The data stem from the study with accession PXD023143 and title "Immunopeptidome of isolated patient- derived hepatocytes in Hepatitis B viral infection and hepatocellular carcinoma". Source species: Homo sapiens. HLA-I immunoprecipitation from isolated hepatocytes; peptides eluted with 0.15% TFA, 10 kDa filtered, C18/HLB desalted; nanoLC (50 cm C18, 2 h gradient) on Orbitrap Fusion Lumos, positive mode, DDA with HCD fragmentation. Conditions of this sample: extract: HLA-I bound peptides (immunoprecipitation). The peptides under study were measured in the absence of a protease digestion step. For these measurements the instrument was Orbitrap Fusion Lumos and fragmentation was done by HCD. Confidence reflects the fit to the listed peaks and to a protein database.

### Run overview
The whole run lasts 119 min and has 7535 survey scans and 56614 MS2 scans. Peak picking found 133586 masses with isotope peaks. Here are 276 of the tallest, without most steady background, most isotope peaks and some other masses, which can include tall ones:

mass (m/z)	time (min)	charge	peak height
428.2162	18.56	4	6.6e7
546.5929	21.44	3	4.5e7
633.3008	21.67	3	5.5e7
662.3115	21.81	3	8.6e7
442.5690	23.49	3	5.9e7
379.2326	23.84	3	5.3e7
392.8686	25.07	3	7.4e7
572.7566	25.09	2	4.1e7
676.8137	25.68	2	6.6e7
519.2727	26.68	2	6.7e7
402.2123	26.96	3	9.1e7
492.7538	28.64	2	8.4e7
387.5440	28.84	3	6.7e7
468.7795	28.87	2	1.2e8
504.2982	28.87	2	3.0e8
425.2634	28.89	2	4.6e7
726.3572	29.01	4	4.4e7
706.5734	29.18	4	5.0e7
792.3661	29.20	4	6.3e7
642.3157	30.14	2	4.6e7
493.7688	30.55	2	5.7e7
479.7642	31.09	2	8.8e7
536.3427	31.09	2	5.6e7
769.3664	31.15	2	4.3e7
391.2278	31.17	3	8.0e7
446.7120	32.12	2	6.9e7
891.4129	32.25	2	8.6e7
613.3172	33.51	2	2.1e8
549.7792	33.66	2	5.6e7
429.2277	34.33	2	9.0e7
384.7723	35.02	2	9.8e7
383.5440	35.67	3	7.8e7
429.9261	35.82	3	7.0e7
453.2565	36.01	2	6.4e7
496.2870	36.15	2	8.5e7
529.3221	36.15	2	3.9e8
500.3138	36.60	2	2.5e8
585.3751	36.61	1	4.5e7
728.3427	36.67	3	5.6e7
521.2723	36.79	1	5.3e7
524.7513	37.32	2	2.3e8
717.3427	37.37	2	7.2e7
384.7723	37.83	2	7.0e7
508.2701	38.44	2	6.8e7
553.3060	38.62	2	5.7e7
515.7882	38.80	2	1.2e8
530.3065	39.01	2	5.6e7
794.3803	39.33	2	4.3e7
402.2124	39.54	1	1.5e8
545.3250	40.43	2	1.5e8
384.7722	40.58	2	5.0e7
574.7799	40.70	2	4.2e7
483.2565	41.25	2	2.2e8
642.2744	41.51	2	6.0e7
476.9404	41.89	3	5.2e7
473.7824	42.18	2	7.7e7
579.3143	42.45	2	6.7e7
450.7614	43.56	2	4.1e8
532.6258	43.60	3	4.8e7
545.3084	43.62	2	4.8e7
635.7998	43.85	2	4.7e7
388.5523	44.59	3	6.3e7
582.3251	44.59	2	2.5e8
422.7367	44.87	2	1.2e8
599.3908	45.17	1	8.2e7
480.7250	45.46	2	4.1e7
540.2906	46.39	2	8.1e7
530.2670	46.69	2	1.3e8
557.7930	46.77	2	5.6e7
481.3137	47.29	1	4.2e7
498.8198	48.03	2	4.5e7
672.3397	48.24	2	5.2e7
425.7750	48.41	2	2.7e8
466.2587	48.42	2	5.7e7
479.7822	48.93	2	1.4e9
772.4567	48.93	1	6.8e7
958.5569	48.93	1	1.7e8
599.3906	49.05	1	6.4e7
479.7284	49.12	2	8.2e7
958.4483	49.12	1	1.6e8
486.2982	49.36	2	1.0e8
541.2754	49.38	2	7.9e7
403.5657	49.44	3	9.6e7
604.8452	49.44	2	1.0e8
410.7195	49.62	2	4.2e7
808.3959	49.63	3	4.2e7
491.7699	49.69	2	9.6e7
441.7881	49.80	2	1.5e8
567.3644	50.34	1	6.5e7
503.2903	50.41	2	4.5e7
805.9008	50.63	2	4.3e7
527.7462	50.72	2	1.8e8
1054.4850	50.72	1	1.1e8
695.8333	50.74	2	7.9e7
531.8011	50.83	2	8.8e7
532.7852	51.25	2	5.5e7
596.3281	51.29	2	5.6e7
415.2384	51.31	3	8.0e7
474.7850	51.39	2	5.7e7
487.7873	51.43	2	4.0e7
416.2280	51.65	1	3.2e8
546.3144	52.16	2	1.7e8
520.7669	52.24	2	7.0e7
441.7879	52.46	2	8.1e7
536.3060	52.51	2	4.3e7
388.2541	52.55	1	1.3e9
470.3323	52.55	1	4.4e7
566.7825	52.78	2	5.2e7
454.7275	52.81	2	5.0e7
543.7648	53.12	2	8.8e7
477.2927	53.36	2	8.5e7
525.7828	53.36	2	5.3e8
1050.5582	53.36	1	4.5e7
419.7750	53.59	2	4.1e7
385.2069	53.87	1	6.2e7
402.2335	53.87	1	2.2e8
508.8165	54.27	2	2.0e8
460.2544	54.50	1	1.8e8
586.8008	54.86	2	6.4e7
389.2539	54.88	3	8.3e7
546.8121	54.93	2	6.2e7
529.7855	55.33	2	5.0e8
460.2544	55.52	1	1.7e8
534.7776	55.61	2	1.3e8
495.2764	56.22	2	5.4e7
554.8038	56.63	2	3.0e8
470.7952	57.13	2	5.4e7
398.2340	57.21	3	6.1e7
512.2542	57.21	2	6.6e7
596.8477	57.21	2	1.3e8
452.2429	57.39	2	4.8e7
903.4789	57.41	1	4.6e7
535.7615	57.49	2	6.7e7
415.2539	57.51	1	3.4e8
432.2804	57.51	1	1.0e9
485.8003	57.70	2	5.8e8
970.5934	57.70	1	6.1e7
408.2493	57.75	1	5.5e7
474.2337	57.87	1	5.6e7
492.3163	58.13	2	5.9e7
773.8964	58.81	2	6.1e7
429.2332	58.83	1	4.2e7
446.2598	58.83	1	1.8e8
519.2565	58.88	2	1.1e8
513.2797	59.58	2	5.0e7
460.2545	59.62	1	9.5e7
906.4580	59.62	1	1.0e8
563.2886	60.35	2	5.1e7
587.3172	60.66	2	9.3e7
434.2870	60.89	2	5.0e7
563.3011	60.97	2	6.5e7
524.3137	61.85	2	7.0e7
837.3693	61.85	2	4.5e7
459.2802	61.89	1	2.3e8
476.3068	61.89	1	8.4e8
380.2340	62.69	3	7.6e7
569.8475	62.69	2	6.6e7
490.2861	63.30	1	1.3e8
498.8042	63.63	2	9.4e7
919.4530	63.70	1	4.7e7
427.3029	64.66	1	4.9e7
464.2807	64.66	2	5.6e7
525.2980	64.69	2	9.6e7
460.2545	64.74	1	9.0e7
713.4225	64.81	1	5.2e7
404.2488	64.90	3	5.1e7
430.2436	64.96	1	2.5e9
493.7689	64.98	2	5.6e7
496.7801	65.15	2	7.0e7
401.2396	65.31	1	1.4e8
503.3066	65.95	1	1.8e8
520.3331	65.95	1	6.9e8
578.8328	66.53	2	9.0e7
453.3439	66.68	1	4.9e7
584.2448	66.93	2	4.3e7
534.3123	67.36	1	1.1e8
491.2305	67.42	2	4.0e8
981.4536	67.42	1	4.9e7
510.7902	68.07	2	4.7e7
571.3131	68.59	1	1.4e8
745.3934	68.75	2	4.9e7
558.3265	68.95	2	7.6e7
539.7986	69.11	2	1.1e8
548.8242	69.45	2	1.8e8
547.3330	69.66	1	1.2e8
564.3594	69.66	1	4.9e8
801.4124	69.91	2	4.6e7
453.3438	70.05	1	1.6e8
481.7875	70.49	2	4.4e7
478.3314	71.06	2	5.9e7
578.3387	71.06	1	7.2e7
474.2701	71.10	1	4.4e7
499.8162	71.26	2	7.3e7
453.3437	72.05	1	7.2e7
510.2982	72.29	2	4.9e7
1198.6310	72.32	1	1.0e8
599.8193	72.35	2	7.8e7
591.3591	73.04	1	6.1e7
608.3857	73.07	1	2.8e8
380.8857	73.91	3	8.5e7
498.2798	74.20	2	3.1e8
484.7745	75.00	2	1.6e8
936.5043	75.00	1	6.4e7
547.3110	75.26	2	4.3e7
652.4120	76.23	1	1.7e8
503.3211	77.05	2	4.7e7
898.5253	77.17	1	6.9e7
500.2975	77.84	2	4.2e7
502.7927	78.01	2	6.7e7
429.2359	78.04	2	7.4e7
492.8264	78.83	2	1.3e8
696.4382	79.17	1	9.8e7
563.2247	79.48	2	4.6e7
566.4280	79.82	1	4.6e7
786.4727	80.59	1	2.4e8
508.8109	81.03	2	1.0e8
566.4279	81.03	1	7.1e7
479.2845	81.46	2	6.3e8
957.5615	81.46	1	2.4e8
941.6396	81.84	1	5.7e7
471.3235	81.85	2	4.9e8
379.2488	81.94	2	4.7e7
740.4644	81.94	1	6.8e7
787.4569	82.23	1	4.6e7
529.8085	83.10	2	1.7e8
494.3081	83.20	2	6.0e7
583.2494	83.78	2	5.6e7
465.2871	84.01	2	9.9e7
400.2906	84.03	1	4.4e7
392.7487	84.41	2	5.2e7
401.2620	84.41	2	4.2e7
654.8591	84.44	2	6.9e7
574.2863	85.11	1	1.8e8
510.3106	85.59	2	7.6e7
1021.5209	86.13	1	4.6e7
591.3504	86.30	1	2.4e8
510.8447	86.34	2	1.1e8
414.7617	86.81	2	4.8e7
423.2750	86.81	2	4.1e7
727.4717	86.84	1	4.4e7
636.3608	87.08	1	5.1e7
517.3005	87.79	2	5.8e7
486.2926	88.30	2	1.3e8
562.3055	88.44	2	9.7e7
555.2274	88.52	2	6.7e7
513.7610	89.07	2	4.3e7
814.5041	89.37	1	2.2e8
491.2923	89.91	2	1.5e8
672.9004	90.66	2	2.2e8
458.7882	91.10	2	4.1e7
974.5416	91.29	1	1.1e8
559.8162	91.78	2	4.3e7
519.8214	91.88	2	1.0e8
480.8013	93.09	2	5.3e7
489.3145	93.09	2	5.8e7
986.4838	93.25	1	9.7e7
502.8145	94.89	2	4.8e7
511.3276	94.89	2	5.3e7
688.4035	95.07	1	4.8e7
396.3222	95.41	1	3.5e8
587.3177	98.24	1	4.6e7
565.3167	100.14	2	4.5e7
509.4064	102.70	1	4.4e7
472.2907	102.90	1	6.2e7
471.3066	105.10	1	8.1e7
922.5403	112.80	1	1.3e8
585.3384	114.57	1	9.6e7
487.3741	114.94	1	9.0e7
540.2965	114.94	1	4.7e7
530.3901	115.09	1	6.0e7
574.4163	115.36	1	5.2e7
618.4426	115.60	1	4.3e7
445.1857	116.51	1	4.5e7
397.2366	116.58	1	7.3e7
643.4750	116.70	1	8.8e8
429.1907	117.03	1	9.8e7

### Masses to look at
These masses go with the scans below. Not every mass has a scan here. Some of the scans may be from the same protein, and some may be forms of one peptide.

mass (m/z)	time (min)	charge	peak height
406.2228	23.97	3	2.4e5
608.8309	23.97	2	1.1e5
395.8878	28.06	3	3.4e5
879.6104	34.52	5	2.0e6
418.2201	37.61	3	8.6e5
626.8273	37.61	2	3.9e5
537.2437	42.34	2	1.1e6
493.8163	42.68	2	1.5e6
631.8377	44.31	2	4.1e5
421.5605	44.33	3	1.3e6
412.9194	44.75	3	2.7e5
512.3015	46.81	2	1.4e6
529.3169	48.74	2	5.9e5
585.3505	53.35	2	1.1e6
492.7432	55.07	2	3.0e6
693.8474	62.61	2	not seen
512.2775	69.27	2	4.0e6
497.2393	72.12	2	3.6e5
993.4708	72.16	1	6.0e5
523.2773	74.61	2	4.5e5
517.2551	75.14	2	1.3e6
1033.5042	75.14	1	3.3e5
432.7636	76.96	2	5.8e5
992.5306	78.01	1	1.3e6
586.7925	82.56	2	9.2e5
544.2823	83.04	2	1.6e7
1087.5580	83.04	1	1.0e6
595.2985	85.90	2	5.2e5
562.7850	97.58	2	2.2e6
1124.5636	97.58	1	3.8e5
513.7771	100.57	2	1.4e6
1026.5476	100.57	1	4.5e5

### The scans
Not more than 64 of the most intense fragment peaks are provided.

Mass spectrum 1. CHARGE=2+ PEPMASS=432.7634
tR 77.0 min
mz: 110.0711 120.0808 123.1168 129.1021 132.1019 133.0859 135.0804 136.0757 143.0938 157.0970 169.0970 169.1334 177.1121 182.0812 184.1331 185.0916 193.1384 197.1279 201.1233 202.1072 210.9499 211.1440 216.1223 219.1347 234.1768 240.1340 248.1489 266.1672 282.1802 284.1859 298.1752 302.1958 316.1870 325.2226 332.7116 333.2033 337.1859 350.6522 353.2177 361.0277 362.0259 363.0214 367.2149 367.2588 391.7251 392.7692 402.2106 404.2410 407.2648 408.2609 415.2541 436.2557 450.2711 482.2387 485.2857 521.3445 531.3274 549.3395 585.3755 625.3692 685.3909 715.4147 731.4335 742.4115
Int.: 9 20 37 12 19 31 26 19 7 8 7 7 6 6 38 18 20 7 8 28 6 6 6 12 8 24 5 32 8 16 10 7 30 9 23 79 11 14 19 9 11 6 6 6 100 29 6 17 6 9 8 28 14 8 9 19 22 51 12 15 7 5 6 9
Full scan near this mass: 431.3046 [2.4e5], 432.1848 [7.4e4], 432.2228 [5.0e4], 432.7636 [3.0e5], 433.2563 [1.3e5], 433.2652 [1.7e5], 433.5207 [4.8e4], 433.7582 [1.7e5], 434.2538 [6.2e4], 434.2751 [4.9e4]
Leading candidate: IPAAPVPSL
Match confidence: 0.98
Alternatives: -
Source protein: RNA-binding protein 38 (RBM38, Q9H0Z9)
What each peak is:
y1 132.1019
y2-H2O 201.1233
b2 211.1440
y2 219.1347
b3 282.1802
y3-H2O 298.1752
y3 316.1870
a4 325.2226
b4 353.2177
y4 415.2541
b5 450.2711
a6 521.3445
b6-H2O 531.3274
b6 549.3395
b8-H2O 715.4147

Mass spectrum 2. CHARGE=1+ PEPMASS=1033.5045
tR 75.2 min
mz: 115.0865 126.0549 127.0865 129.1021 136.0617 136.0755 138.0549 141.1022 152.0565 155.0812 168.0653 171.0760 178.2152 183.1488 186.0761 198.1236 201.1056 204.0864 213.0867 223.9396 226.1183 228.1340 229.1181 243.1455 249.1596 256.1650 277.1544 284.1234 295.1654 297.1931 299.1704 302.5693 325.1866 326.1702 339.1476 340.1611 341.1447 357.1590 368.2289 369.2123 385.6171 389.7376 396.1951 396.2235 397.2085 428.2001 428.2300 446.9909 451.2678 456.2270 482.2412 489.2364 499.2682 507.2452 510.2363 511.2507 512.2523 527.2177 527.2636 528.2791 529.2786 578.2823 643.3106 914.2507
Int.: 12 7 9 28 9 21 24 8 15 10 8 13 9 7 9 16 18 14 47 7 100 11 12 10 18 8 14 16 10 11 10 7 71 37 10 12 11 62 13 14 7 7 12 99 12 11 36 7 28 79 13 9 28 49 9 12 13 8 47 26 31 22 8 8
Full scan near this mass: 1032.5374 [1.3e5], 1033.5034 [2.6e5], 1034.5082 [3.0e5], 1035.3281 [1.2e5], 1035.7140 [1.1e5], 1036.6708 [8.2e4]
Leading candidate: MPQVAPDLY
Match confidence: 0.98
Alternatives: -
Source protein: Damage-control phosphatase ARMT1 (ARMT1, Q9H993)
What each peak is:
immonium Y 136.0755
a2 201.1056
y2-H2O 277.1544
int. APD 284.1234
y2 295.1654
int. QVA 299.1704
int. PQV 325.1866
int. PDL 326.1702
b3 357.1590
int. PQVA 396.2235
int. APDL 397.2085
a4 428.2300
b4 456.2270
y4-H2O 489.2364
a5 499.2682
y4 507.2452
b5-NH3 510.2363
b5 527.2636
y5 578.2823

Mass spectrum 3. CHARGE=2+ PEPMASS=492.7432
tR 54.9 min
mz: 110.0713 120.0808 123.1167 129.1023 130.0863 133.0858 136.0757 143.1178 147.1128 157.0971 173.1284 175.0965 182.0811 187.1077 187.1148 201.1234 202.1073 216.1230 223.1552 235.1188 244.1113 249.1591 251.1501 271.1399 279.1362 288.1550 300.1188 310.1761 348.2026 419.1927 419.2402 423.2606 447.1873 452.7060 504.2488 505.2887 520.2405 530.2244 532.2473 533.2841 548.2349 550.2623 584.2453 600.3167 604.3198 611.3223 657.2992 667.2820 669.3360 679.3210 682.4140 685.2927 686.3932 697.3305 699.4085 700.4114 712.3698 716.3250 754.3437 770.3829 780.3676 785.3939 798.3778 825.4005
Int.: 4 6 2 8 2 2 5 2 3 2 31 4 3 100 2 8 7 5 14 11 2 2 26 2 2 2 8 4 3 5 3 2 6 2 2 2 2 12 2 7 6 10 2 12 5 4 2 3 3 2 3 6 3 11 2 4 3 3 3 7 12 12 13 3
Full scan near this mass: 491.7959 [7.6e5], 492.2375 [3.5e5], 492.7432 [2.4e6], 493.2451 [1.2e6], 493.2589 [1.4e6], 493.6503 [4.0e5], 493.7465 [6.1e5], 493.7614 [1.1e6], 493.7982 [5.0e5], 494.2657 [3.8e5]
Leading candidate: HLPSDFTPA
Match confidence: 0.99
Alternatives: -
Source protein: Hemoglobin subunit alpha (HBA, P01966, Bos taurus) (or a close relative), a common contaminant
What each peak is:
immonium H 110.0713
immonium F 120.0808
y2 187.1077
a2 223.1552
b2 251.1501
y3 288.1550
int. PSD 300.1188
b3 348.2026
int. PSDF 447.1873
b5-H2O 532.2473
int. PSDFT 548.2349
b5 550.2623
a6 669.3360
b6-H2O 679.3210
b6 697.3305
y7-H2O 716.3250
a7 770.3829
b7-H2O 780.3676
b7 798.3778

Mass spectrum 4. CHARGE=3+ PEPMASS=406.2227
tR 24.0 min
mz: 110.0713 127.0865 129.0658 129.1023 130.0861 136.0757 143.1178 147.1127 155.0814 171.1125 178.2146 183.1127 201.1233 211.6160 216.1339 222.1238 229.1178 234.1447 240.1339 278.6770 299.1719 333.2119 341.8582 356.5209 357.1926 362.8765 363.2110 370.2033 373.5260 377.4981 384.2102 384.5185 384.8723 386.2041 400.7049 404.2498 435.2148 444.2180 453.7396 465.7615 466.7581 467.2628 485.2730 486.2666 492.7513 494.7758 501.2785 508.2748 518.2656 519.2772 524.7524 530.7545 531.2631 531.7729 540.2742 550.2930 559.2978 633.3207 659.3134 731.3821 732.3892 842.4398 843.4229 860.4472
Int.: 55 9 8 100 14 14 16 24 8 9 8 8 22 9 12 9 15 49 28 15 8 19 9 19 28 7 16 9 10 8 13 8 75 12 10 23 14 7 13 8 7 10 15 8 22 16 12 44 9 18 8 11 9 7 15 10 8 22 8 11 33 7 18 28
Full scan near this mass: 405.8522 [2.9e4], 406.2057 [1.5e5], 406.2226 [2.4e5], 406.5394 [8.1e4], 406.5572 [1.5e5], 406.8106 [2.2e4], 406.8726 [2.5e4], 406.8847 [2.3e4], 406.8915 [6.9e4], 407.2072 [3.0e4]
Leading candidate: VEKQVNDAVSK
Match confidence: 0.99
Alternatives: -
Source protein: Succinate-semialdehyde dehydrogenase, mitochondrial (ALDH5A1, P51649)
What each peak is:
y1-H2O 129.1023
y1-NH3 130.0861
y1 147.1127
a2 201.1233
y2-H2O 216.1339
b2 229.1178
y2 234.1447
y3 333.2119
int. EKQ 386.2041
y4 404.2498
b4-H2O 467.2628
b4 485.2730
y9-NH3(2+) 486.2666
y9(2+) 494.7758
y5 519.2772
y10-H2O(2+) 550.2930
y10(2+) 559.2978
y6 633.3207
y7 732.3892
y8-H2O 842.4398
y8-NH3 843.4229
y8 860.4472

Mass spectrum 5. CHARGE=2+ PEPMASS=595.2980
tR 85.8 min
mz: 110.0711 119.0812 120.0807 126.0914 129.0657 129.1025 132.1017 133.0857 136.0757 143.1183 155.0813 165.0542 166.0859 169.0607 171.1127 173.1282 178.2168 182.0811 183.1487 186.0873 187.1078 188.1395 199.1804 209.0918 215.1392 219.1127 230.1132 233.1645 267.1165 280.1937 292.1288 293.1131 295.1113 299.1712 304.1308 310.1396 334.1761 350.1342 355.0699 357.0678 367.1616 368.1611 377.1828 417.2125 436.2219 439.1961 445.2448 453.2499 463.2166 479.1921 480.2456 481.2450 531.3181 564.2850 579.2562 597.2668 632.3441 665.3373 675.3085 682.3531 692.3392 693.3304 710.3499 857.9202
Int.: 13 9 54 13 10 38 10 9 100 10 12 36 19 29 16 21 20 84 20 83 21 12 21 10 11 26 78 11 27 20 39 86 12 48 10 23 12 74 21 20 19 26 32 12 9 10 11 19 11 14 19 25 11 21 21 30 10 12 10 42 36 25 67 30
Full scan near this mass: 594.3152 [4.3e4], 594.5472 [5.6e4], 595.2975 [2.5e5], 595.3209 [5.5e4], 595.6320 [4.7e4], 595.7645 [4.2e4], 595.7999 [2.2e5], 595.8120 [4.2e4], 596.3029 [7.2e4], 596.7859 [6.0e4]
Leading candidate: TQFYGIIGQY
Match confidence: 0.99
Alternatives: -
Source protein: Carboxypeptidase B2 (CPB2, Q96IY4)
What each peak is:
immonium F 120.0807
immonium Y 136.0757
int. GI-CO 143.1183
int. GI 171.1127
y1 182.0811
int. GQ 186.0873
b2 230.1132
y2-H2O 292.1288
y2-NH3 293.1131
int. IGQ 299.1712
y2 310.1396
int. YGI 334.1761
y3-NH3 350.1342
y3 367.1616
int. FYG 368.1611
b3 377.1828
int. QFY 439.1961
y4-NH3 463.2166
y4 480.2456
int. FYGI 481.2450
b5-H2O 579.2562
b5 597.2668
a6 682.3531
b6-H2O 692.3392
b6-NH3 693.3304
b6 710.3499

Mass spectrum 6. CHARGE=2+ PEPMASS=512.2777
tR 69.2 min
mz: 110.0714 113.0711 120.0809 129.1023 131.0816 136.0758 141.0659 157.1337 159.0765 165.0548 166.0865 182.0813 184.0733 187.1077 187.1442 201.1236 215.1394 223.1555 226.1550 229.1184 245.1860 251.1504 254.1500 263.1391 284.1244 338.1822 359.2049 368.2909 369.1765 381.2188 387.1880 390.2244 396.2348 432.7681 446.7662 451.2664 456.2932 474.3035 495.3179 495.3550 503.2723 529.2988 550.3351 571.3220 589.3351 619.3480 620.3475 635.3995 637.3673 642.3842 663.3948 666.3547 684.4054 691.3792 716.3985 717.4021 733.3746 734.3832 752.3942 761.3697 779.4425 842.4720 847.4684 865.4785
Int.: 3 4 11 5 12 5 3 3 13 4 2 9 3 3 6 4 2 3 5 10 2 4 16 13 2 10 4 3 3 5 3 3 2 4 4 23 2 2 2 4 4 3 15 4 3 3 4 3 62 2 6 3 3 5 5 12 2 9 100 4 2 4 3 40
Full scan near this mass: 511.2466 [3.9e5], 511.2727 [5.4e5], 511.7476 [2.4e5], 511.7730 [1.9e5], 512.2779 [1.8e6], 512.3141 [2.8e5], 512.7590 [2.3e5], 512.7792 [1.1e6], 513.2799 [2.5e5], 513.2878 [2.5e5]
Leading candidate: GTLDSVLRY
Match confidence: 0.99
Alternatives: -
Source protein: Nucleolar pre-ribosomal-associated protein 1 (URB1, O60287)
What each peak is:
a2 131.0816
immonium Y 136.0758
b2-H2O 141.0659
b2 159.0765
y1 182.0813
int. SV 187.1077
int. TL-CO 187.1442
int. LD-CO 201.1236
int. TL 215.1394
int. LD 229.1184
b3-H2O 254.1500
y2 338.1822
b4-H2O 369.1765
b4 387.1880
y3 451.2664
int. SVLR 456.2932
prec-H2O(2+) 503.2723
y4 550.3351
y5 637.3673
y6-H2O 734.3832
y6 752.3942
b8 842.4720
y7-H2O 847.4684
y7 865.4785

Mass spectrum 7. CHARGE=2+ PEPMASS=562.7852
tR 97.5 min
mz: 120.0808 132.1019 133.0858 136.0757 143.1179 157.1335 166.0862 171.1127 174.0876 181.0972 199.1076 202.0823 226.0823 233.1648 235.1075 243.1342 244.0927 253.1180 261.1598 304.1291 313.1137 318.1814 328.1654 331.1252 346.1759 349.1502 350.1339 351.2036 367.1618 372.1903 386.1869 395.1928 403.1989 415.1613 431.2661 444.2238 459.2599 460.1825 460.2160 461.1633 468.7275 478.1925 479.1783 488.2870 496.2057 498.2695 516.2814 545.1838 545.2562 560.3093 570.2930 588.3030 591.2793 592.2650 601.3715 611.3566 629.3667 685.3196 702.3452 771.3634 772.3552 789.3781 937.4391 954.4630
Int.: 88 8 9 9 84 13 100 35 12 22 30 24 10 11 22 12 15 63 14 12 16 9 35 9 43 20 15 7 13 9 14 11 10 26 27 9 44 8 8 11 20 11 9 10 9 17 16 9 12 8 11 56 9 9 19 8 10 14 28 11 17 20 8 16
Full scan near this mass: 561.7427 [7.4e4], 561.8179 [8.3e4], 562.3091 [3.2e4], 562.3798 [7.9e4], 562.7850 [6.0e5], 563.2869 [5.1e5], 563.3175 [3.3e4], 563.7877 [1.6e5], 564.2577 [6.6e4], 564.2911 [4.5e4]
Leading candidate: GLPTFLENSF
Match confidence: 0.99
Alternatives: -
Source protein: U8 snoRNA-decapping enzyme (NUDT16, Q96DE0)
What each peak is:
immonium F 120.0808
a2 143.1179
y1 166.0862
b2 171.1127
int. NS-CO 174.0876
int. PT-H2O 181.0972
int. PT 199.1076
int. NS 202.0823
int. EN-H2O 226.0823
int. FL-CO 233.1648
y2-H2O 235.1075
int. LE 243.1342
int. EN 244.0927
y2 253.1180
int. FL 261.1598
int. ENS-H2O 313.1137
int. PTF-H2O 328.1654
int. ENS 331.1252
int. PTF 346.1759
y3-H2O 349.1502
y3-NH3 350.1339
b4-H2O 351.2036
y3 367.1618
int. LPTF 459.2599
y4-H2O 478.1925
y4-NH3 479.1783
a5 488.2870
y4 496.2057
b5-H2O 498.2695
b5 516.2814
int. PTFLE 588.3030
y5-H2O 591.2793
y5-NH3 592.2650
a6 601.3715
b6-H2O 611.3566
b6 629.3667
int. PTFLEN 702.3452
y8-NH3 937.4391
y8 954.4630

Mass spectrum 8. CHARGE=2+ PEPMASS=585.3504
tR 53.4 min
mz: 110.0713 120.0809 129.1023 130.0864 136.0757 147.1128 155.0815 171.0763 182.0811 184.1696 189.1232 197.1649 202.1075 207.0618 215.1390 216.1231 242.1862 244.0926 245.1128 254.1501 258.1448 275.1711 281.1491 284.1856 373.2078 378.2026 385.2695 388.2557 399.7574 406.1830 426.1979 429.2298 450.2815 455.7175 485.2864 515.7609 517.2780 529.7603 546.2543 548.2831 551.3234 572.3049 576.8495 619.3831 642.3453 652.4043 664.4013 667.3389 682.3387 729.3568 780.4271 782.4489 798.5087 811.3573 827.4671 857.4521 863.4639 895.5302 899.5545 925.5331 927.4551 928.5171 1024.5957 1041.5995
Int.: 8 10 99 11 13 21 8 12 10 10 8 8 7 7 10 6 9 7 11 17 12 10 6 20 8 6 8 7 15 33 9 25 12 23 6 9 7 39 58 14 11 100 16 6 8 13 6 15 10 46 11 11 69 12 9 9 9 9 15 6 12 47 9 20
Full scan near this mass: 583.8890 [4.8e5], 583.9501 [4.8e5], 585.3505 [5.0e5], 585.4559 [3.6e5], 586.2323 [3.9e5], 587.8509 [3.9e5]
Leading candidate: ILTYKYLQK
Match confidence: 0.90
Alternatives: -
Source protein: Mast/stem cell growth factor receptor Kit (KIT, P10721)
What each peak is:
y1-H2O 129.1023
y1-NH3 130.0864
immonium Y 136.0757
y1 147.1128
y2-NH3 258.1448
y2 275.1711
y3 388.2557
y4 551.3234
b5 619.3831
b6 782.4489
b7 895.5302

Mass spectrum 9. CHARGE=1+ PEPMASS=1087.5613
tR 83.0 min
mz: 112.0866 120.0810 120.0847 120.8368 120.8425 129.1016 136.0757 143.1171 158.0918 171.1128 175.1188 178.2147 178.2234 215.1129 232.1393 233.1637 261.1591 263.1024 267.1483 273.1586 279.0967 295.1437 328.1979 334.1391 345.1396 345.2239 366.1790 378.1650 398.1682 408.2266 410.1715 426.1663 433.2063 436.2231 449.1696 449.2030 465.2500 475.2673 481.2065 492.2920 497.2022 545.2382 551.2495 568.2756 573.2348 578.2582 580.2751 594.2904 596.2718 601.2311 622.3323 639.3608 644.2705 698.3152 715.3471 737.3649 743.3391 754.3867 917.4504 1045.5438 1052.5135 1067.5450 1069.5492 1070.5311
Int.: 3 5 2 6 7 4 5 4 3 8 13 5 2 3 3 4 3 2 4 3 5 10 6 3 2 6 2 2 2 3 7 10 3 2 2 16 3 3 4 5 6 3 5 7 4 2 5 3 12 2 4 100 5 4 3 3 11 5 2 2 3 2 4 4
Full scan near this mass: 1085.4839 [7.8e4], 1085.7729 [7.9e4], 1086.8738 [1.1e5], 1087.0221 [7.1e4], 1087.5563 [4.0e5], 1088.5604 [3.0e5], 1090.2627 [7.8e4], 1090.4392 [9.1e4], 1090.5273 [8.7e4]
Leading candidate: AVYDFFIGR
Match confidence: 0.99
Alternatives: -
Source protein: Delta(14)-sterol reductase LBR (LBR, Q14739)
What each peak is:
immonium R-NH3 112.0866
immonium F 120.0810
immonium Y 136.0757
a2 143.1171
b2 171.1128
y1 175.1188
y2 232.1393
int. FI-CO 233.1637
int. FI 261.1591
int. DF 263.1024
int. FF-CO 267.1483
int. YD 279.0967
int. FF 295.1437
y3 345.2239
int. VYD 378.1650
int. FFI 408.2266
int. DFF 410.1715
int. YDF 426.1663
b4 449.2030
int. FFIG 465.2500
y4-NH3 475.2673
y4 492.2920
a5 568.2756
int. YDFF 573.2348
b5-H2O 578.2582
b5 596.2718
y5-NH3 622.3323
y5 639.3608
a6 715.3471
y6-NH3 737.3649
b6 743.3391
y6 754.3867
y7 917.4504
prec-H2O 1069.5492
prec-NH3 1070.5311

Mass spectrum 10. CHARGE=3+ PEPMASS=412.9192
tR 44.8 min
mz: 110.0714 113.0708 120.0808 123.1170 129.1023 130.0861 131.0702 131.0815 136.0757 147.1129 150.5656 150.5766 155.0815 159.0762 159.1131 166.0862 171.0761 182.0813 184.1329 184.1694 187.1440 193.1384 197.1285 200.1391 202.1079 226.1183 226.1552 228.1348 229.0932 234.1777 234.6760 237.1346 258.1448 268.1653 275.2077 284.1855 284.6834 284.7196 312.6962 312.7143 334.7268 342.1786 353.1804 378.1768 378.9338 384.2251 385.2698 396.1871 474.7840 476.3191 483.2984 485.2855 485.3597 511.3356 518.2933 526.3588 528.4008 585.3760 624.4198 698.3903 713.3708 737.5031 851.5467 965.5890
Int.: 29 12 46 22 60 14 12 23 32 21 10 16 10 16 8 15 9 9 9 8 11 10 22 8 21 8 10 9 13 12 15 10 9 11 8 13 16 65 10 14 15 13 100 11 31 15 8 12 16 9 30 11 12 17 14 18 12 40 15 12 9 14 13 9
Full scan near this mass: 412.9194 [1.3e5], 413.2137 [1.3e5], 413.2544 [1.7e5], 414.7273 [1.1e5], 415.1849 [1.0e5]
Leading candidate: GTINNLIHVKK
Match confidence: 0.99
Alternatives: -
Source protein: 5'-AMP-activated protein kinase subunit beta-2 (PRKAB2, O43741)
What each peak is:
immonium H 110.0714
y1-H2O 129.1023
y1-NH3 130.0861
a2 131.0815
y1 147.1129
b2 159.0762
y2 275.2077
y5(2+) 312.7143
int. INN 342.1786
y8-NH3(2+) 474.7840
y8(2+) 483.2984
y4 511.3356
y5 624.4198
y6 737.5031
y7 851.5467
y8 965.5890

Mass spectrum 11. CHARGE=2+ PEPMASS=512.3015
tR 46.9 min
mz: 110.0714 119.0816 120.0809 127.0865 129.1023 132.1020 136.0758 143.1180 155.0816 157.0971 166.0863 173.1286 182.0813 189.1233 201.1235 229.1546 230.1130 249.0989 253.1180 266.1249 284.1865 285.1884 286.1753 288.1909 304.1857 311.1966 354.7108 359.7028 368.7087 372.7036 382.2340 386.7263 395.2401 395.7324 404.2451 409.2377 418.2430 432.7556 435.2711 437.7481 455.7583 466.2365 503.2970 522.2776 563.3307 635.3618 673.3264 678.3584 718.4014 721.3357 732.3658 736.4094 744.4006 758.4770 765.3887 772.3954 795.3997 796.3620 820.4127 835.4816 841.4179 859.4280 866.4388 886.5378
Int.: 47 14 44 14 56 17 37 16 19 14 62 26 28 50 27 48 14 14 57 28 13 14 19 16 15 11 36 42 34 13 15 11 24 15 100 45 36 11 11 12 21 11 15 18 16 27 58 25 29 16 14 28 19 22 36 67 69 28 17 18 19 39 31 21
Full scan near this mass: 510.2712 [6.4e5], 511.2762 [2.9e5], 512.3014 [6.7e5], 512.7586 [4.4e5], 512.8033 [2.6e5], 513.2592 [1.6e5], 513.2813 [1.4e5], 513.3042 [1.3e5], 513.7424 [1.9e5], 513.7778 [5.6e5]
Leading candidate: HQKQLTVGL
Match confidence: 0.99
Alternatives: -
Source protein: Phosphorylase b kinase regulatory subunit alpha, liver isoform (PHKA2, P46019)
What each peak is:
immonium H 110.0714
y1 132.1020
y2 189.1233
b2-NH3 249.0989
b2 266.1249
y3 288.1909
b6-H2O(2+) 359.7028
b6(2+) 368.7087
b7-H2O(2+) 409.2377
b7(2+) 418.2430
b8-H2O(2+) 437.7481
prec-H2O(2+) 503.2970
b4 522.2776
b5 635.3618
b6-H2O 718.4014
b6 736.4094
y7 758.4770
b7 835.4816
y8 886.5378

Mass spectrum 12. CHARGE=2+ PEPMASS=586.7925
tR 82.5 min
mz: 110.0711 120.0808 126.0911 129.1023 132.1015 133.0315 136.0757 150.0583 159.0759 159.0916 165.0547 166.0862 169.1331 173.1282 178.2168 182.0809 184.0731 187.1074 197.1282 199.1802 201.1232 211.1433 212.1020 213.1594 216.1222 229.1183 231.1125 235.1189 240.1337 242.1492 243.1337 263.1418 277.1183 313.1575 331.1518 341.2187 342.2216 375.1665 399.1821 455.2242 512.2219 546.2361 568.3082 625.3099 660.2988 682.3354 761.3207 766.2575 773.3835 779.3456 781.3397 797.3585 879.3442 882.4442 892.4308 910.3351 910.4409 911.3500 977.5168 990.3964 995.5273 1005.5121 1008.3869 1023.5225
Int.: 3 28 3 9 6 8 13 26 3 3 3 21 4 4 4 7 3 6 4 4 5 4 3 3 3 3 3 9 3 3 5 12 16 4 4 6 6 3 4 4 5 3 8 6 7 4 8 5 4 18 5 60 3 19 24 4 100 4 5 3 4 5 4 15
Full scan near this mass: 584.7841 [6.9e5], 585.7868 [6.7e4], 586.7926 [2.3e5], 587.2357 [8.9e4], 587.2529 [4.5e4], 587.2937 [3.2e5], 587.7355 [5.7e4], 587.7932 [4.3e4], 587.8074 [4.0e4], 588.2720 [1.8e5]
Leading candidate: HPNYLGDLIM
Match confidence: 0.99
Alternatives: -
Source protein: Delta(14)-sterol reductase LBR (LBR, Q14739) (or a close relative)
What each peak is:
immonium H 110.0711
immonium Y 136.0757
y1 150.0583
int. DL-CO 201.1232
int. PN 212.1020
int. DL 229.1183
b2 235.1189
y2 263.1418
b5(2+) 313.1575
b3-H2O 331.1518
int. PNY 375.1665
b7(2+) 399.1821
b4 512.2219
b5 625.3099
int. PNYLGD 660.2988
b6 682.3354
b7-H2O 779.3456
b7 797.3585
a8 882.4442
b8-H2O 892.4308
b8 910.4409
a9 995.5273
b9-H2O 1005.5121
b9 1023.5225

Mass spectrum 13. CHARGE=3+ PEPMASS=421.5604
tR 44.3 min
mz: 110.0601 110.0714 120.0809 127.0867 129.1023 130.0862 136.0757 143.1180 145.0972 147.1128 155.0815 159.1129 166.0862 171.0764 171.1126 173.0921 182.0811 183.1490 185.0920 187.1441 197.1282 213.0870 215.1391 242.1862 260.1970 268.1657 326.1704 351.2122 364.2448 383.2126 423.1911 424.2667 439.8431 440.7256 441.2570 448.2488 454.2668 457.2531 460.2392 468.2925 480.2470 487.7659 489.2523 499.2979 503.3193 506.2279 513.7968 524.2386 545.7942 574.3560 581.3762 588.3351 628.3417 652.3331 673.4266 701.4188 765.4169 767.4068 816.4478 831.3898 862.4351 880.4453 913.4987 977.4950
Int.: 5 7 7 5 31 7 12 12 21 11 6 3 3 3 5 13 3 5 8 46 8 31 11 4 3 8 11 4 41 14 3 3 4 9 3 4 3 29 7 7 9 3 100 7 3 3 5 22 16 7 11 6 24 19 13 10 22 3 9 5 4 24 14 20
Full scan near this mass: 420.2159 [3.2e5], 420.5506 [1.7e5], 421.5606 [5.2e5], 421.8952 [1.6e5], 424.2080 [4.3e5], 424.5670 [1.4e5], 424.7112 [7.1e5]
Leading candidate: ATLPDLKTM[Oxidation]EK
Match confidence: 0.99
Alternatives: -
Source protein: Telomerase protein component 1 (TEP1, Q99973)
What each peak is:
y1-H2O 129.1023
y1-NH3 130.0862
a2 145.0972
y1 147.1128
b2-H2O 155.0815
b2 173.0921
int. PD-CO 185.0920
int. TL-CO 187.1441
int. TL-H2O 197.1282
int. PD 213.0870
int. TL 215.1391
int. LK 242.1862
b3-H2O 268.1657
int. LPD 326.1704
y6-CH4SO(2+) 351.2122
y6(2+) 383.2126
y3 423.1911
y7(2+) 440.7256
int. PDLK 454.2668
y8-CH4SO(2+) 457.2531
y4-CH4SO 460.2392
b5-H2O 480.2470
y8(2+) 489.2523
y4-H2O 506.2279
y9-CH4SO(2+) 513.7968
y4 524.2386
y9(2+) 545.7942
y5-CH4SO 588.3351
y5 652.3331
y6-CH4SO 701.4188
y6 765.4169
y7-CH4SO 816.4478
y7-H2O 862.4351
y7 880.4453
y8-CH4SO 913.4987
y8 977.4950

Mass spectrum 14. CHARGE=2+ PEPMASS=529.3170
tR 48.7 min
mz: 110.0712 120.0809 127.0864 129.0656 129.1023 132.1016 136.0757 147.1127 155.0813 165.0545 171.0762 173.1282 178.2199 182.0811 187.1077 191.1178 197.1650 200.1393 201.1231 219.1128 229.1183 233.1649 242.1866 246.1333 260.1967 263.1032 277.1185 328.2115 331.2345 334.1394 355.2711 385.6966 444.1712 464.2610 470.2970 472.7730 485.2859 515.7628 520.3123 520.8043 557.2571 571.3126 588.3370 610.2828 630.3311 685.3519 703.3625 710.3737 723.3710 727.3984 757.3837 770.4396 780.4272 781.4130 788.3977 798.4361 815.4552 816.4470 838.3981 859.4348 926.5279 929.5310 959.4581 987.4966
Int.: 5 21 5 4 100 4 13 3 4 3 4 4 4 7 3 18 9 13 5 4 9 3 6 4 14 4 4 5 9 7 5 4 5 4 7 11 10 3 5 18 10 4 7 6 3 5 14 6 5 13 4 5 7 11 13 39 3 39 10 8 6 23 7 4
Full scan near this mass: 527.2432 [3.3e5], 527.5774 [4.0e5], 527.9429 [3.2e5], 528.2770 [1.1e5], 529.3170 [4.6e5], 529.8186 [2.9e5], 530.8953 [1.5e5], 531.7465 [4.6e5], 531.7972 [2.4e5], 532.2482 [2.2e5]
Leading candidate: KLLDQEAKL
Match confidence: 0.99
Alternatives: -
Source protein: Golgin subfamily A member 4 (GOLGA4, Q13439)
What each peak is:
y1 132.1016
b2 242.1866
y2 260.1967
y3 331.2345
b3 355.2711
int. DQEA 444.1712
b4 470.2970
prec-H2O(2+) 520.3123
prec-NH3(2+) 520.8043
y5-NH3 571.3126
y5 588.3370
y6-H2O 685.3519
y6 703.3625
b6-NH3 710.3737
b6 727.3984
a7 770.4396
b7-H2O 780.4272
b7-NH3 781.4130
b7 798.4361
y7 816.4470
b8 926.5279
y8 929.5310
Apparently also in the isolation window: AFDLTKTNM[Oxidation] (2+, m/z 528.76): b2 219.1128, b3 334.1394, y5 610.2828, y6 723.3710, y7 838.3981

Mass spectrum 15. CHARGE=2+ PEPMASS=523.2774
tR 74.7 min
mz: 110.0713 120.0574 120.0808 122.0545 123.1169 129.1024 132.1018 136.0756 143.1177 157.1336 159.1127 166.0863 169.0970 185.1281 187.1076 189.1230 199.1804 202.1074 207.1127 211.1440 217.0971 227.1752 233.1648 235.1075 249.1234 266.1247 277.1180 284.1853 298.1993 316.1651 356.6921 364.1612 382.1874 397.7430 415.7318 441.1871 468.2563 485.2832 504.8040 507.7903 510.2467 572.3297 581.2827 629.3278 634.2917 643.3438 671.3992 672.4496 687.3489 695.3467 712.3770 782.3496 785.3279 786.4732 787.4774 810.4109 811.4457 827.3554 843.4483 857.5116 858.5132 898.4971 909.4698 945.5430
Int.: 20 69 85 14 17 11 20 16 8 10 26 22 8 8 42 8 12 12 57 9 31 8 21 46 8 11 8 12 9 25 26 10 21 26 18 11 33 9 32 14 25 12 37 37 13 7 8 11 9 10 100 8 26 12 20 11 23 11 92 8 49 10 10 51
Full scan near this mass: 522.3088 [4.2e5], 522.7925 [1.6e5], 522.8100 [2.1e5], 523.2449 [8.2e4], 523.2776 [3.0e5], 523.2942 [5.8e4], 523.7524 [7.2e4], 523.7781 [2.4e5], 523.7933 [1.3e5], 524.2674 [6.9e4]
Leading candidate: FSVPFHQAL
Match confidence: 0.99
Alternatives: -
Source protein: Damage-control phosphatase ARMT1 (ARMT1, Q9H993)
What each peak is:
immonium H 110.0713
immonium F 120.0808
y1 132.1018
y2-H2O 185.1281
a2 207.1127
b2-H2O 217.0971
b2 235.1075
b3-H2O 316.1651
y6(2+) 356.6921
int. PFH 382.1874
y4 468.2563
int. PFHQ 510.2467
int. PFHQA 581.2827
y6-NH3 695.3467
y6 712.3770
y7 811.4457

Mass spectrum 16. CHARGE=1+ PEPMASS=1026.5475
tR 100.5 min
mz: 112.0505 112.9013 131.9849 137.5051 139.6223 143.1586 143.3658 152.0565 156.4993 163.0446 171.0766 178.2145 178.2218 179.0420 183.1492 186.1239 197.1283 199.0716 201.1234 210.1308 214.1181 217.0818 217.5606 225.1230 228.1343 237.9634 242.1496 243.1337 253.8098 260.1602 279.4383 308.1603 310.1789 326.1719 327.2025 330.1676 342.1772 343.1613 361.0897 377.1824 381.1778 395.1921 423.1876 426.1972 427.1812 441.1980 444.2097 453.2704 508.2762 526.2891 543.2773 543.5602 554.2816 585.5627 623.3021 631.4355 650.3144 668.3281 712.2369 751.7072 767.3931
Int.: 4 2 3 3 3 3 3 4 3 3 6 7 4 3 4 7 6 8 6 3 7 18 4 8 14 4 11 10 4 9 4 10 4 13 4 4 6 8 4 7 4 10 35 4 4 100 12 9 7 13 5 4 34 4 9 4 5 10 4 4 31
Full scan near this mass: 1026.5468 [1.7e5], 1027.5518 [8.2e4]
Leading candidate: [Gln->pyro-Glu]-QLTDLNVQL
Match confidence: 0.99
Alternatives: -
Source protein: Golgin subfamily A member 4 (GOLGA4, Q13439)
What each peak is:
int. NV-CO 186.1239
a2 197.1283
int. TD-H2O 199.0716
int. NV 214.1181
int. TD 217.0818
b2 225.1230
int. LN 228.1343
y2-H2O 242.1496
y2 260.1602
b3 326.1719
int. LNV 327.2025
int. LTD 330.1676
int. NVQ 342.1772
int. DLN 343.1613
b4-H2O 423.1876
b4 441.1980
int. TDLN 444.2097
a5 526.2891
b5 554.2816
b6-H2O 650.3144
b6 668.3281
b7 767.3931

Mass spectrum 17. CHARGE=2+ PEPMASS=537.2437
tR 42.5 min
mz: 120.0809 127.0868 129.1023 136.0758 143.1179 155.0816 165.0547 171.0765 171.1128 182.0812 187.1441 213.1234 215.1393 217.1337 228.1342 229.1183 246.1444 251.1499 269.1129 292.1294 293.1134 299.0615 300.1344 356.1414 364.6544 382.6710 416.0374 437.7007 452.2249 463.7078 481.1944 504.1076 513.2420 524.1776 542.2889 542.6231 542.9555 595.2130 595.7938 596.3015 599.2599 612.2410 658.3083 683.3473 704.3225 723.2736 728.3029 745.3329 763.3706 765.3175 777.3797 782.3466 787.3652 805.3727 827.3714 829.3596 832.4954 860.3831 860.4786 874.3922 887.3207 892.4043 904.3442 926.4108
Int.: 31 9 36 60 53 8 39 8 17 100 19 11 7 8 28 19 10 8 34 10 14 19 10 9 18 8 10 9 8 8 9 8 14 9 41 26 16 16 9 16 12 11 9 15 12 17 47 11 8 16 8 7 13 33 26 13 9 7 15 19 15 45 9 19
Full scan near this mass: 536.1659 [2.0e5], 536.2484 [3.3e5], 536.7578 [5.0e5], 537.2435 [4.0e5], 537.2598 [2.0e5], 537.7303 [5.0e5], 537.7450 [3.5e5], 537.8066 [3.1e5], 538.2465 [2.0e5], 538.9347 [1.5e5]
Leading candidate: FPKESDTSY
Match confidence: 0.99
Alternatives: -
Source protein: C-reactive protein (CRP, P02741)
What each peak is:
immonium F 120.0809
immonium Y 136.0758
y1 182.0812
a2 217.1337
y2 269.1129
b8-H2O(2+) 437.7007
y8(2+) 463.7078
int. PKESDT 658.3083
b6 704.3225
a7 777.3797
b7-H2O 787.3652
b7 805.3727
y7 829.3596
b8-H2O 874.3922
b8 892.4043
y8 926.4108

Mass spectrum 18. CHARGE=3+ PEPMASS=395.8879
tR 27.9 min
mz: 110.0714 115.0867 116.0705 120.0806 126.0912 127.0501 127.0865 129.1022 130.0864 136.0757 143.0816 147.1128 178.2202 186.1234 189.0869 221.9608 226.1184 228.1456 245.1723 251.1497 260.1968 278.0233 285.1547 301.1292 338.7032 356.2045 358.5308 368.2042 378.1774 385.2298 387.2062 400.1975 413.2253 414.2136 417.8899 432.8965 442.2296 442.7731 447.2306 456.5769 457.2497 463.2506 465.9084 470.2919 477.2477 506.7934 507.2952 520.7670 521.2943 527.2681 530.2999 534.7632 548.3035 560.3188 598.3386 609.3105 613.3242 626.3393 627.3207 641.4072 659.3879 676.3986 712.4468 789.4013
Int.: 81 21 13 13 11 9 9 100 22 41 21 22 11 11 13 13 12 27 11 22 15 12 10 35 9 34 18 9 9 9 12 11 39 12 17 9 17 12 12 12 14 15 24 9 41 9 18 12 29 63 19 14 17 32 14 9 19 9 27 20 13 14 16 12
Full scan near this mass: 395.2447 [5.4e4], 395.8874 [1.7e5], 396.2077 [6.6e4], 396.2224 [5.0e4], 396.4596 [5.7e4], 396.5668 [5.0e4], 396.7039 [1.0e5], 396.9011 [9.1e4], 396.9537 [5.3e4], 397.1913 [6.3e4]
Leading candidate: RAQGNVYHLK
Match confidence: 0.99
Alternatives: -
Source protein: LIM domain transcription factor LMO4 (LMO4, P61968)
What each peak is:
immonium H 110.0714
y1-H2O 129.1022
y1-NH3 130.0864
immonium Y 136.0757
y1 147.1128
b2 228.1456
y2 260.1968
b3 356.2045
a4 385.2298
int. VYH 400.1975
b4 413.2253
int. YHL 414.2136
b5 527.2681
y4 560.3188
a6 598.3386
b6-NH3 609.3105
b6 626.3393
y5 659.3879
b7 789.4013

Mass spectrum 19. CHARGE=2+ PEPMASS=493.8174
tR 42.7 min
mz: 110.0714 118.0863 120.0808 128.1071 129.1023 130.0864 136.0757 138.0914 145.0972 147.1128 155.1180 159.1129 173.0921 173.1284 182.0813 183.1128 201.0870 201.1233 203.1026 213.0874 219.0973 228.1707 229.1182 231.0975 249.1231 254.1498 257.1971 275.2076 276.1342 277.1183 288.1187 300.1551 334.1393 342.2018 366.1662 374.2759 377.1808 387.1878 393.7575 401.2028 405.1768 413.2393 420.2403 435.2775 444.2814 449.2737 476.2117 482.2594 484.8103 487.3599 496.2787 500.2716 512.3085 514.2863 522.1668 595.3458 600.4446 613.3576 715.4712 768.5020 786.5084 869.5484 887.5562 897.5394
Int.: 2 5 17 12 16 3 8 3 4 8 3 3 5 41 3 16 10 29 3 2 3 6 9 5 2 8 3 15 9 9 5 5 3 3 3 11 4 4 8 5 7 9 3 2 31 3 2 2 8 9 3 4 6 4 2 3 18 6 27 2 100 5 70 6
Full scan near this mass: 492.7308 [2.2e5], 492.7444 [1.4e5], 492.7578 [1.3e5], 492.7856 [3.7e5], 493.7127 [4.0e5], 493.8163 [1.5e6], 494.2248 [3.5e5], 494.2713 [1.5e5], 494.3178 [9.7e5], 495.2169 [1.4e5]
Leading candidate: VTADLIVKK
Match confidence: 0.99
Alternatives: -
Source protein: Carboxypeptidase B2 (CPB2, Q96IY4)
What each peak is:
y1-H2O 129.1023
y1-NH3 130.0864
int. TA-CO 145.0972
y1 147.1128
int. TA 173.0921
a2 173.1284
b2-H2O 183.1128
b2 201.1233
int. VK 228.1707
int. DL 229.1182
b3-H2O 254.1498
y2-H2O 257.1971
y2 275.2076
int. TAD 288.1187
int. ADL 300.1551
int. DLI 342.2018
y3 374.2759
b4 387.1878
y7(2+) 393.7575
int. TADL 401.2028
int. ADLI 413.2393
y8-H2O(2+) 435.2775
y8(2+) 444.2814
b5-H2O 482.2594
prec-H2O(2+) 484.8103
y4 487.3599
b5 500.2716
b6-H2O 595.3458
y5 600.4446
b6 613.3576
y6 715.4712
y7-H2O 768.5020
y7 786.5084
y8-H2O 869.5484
y8 887.5562

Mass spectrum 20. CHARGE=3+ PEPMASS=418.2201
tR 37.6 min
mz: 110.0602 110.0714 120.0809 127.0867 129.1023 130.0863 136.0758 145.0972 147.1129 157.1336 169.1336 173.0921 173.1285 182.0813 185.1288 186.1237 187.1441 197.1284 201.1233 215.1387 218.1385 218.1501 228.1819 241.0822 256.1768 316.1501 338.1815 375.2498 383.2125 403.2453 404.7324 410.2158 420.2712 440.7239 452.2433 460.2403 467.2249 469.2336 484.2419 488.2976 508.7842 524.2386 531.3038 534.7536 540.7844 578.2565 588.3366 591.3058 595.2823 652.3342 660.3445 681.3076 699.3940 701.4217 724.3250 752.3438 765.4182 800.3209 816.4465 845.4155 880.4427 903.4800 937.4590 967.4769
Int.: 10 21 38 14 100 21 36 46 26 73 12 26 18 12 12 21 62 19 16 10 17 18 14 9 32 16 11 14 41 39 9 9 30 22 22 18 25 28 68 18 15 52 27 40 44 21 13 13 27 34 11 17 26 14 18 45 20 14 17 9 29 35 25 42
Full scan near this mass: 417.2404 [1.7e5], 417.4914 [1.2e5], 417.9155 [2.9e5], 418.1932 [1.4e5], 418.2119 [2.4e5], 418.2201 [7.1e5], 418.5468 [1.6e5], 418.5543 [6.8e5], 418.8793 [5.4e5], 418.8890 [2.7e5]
Leading candidate: ATLSDLKTM[Oxidation]EK
Match confidence: 0.99
Alternatives: -
Source protein: Telomerase protein component 1 (TEP1, Q99973)
What each peak is:
y1-H2O 129.1023
y1-NH3 130.0863
a2 145.0972
y1 147.1129
b2 173.0921
int. LSD 316.1501
y6(2+) 383.2125
y7(2+) 440.7239
y8-CH4SO(2+) 452.2433
y4-CH4SO 460.2403
y8(2+) 484.2419
y9-CH4SO(2+) 508.7842
y4 524.2386
y9(2+) 540.7844
y5-CH4SO 588.3366
y10(2+) 591.3058
y5 652.3342
y6-CH4SO 701.4217
y6 765.4182
y7-CH4SO 816.4465
y7 880.4427
y8-CH4SO 903.4800
y8 967.4769

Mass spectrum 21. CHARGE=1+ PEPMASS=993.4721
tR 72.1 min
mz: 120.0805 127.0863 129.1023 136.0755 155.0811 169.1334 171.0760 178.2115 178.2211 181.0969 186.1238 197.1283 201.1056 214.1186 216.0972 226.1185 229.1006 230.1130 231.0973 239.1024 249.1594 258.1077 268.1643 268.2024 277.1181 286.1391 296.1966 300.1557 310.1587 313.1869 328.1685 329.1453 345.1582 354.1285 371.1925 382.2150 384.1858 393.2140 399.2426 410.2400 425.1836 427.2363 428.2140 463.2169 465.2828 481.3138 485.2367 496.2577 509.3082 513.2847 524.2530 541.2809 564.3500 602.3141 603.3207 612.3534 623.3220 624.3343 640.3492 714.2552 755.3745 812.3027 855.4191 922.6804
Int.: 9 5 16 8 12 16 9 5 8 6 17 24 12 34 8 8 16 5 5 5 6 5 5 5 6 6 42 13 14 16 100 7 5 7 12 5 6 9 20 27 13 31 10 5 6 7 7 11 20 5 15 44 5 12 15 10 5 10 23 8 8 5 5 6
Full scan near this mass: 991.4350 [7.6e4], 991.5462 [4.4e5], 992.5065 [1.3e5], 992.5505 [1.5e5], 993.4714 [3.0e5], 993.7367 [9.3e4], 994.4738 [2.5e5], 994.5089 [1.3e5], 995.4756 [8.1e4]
Leading candidate: MPVVNVDGY
Match confidence: 0.99
Alternatives: -
Source protein: Carboxypeptidase B2 (CPB2, Q96IY4)
What each peak is:
immonium Y 136.0755
a2 201.1056
b2 229.1006
y2 239.1024
int. PVV 296.1966
int. VVN 313.1869
b3 328.1685
int. NVD 329.1453
y3 354.1285
a4 399.2426
int. PVVN 410.2400
b4 427.2363
int. VNVD 428.2140
int. PVVNV 509.3082
a5 513.2847
b5-NH3 524.2530
b5 541.2809
a6 612.3534
b6-NH3 623.3220
int. PVVNVD 624.3343
b6 640.3492
b7 755.3745

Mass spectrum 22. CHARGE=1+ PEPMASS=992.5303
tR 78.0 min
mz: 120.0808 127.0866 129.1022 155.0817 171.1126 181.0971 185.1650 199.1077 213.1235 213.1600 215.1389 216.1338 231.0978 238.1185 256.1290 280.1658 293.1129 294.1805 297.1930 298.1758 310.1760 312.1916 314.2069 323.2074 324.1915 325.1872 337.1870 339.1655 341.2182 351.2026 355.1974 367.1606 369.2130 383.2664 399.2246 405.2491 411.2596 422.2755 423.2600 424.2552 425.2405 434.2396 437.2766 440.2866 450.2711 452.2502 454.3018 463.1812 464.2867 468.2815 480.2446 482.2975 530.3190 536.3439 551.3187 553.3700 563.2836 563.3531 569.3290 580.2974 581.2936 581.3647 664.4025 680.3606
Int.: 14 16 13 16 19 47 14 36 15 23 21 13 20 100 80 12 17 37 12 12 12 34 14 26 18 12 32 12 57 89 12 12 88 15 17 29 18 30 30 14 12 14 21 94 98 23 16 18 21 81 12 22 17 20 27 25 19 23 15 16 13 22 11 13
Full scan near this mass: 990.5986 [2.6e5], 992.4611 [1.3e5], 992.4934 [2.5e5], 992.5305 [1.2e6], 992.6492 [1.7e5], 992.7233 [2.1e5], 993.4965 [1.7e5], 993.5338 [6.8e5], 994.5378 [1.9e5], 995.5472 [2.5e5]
Leading candidate: GPTLVITEY
Match confidence: 0.99
Alternatives: -
Source protein: Mast/stem cell growth factor receptor Kit (KIT, P10721)
What each peak is:
a2 127.0866
b2 155.0817
b3 256.1290
y2-H2O 293.1129
int. PTL-H2O 294.1805
int. PTL 312.1916
int. TLV 314.2069
a4 341.2182
b4-H2O 351.2026
b4 369.2130
int. PTLV 411.2596
a5 440.2866
b5-H2O 450.2711
b5 468.2815
a6 553.3700
b6-H2O 563.3531
b6 581.3647
b7-H2O 664.4025

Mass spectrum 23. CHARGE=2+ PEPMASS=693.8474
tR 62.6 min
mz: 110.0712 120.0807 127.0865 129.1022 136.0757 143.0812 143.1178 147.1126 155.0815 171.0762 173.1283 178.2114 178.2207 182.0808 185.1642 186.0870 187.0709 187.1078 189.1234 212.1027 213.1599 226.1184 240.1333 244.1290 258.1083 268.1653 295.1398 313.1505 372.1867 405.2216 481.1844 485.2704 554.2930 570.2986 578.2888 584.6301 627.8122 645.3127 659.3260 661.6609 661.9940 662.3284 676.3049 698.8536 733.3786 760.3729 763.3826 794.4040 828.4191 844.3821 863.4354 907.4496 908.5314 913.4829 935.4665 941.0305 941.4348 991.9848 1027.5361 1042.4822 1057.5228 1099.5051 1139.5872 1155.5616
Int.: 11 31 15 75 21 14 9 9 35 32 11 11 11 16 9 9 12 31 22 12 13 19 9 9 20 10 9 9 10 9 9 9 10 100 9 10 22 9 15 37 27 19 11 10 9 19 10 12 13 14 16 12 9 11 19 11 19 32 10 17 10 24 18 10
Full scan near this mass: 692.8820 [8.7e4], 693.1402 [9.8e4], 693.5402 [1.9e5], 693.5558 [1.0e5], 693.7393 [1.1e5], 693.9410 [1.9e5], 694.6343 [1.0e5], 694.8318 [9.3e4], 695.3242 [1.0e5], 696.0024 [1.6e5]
Leading candidate: unidentified

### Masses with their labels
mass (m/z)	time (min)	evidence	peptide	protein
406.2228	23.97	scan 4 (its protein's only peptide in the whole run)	VEKQVNDAVSK	ALDH5A1 (rests on one peptide)
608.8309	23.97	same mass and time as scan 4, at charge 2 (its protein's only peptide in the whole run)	VEKQVNDAVSK	ALDH5A1 (rests on one peptide)
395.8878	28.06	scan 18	RAQGNVYHLK	LMO4
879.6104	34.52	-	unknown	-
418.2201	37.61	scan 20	ATLSDLKTM[Oxidation]EK	TEP1
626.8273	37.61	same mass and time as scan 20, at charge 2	ATLSDLKTM[Oxidation]EK	TEP1
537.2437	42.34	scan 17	FPKESDTSY	CRP
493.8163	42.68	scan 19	VTADLIVKK	CPB2
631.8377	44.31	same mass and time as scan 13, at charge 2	ATLPDLKTM[Oxidation]EK	TEP1
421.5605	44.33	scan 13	ATLPDLKTM[Oxidation]EK	TEP1
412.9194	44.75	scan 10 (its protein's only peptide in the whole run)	GTINNLIHVKK	PRKAB2 (rests on one peptide)
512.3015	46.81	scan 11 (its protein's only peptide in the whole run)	HQKQLTVGL	PHKA2 (rests on one peptide)
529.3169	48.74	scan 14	KLLDQEAKL	GOLGA4
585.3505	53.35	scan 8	ILTYKYLQK	KIT
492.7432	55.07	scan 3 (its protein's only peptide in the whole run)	HLPSDFTPA	HBA of Bos taurus (or a close relative), a contaminant (rests on one peptide)
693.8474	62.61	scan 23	unknown	-
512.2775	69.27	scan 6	GTLDSVLRY	URB1
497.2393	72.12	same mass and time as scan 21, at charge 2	MPVVNVDGY	CPB2
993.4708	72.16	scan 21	MPVVNVDGY	CPB2
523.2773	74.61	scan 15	FSVPFHQAL	ARMT1
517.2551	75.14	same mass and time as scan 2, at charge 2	MPQVAPDLY	ARMT1
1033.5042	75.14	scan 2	MPQVAPDLY	ARMT1
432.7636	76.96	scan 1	IPAAPVPSL	RBM38
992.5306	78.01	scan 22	GPTLVITEY	KIT
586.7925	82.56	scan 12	HPNYLGDLIM	LBR (or a close relative)
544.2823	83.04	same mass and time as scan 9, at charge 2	AVYDFFIGR	LBR
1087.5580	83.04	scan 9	AVYDFFIGR	LBR
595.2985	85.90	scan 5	TQFYGIIGQY	CPB2
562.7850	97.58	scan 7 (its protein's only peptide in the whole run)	GLPTFLENSF	NUDT16 (rests on one peptide)
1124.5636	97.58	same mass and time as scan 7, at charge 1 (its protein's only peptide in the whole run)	GLPTFLENSF	NUDT16 (rests on one peptide)
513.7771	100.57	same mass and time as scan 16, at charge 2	[Gln->pyro-Glu]-QLTDLNVQL	GOLGA4
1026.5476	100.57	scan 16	[Gln->pyro-Glu]-QLTDLNVQL	GOLGA4

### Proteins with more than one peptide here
- Scans 2 and 15: 2 peptides of Damage-control phosphatase ARMT1 (ARMT1, Q9H993). These scans cover residues 345-353 and 381-389 of its 441 residues.
- Scans 5, 19 and 21: 3 peptides of Carboxypeptidase B2 (CPB2, Q96IY4). These scans cover residues 57-65, 199-208 and 220-228 of its 423 residues.
- Scans 8 and 22: 2 peptides of Mast/stem cell growth factor receptor Kit (KIT, P10721). These scans cover residues 542-550 and 664-672 of its 976 residues.
- Scans 9 and 12: 2 peptides of Delta(14)-sterol reductase LBR (LBR, Q14739). These scans cover residues 364-372 and 545-554 of its 615 residues. 1 of the peptides could also come from a close relative.
- Scans 13 and 20: 2 peptides of Telomerase protein component 1 (TEP1, Q99973). These scans cover residues 53-63 and 83-93 of its 2627 residues.
- Scans 14 and 16: 2 peptides of Golgin subfamily A member 4 (GOLGA4, Q13439). These scans cover residues 973-981 and 1375-1383 of its 2230 residues.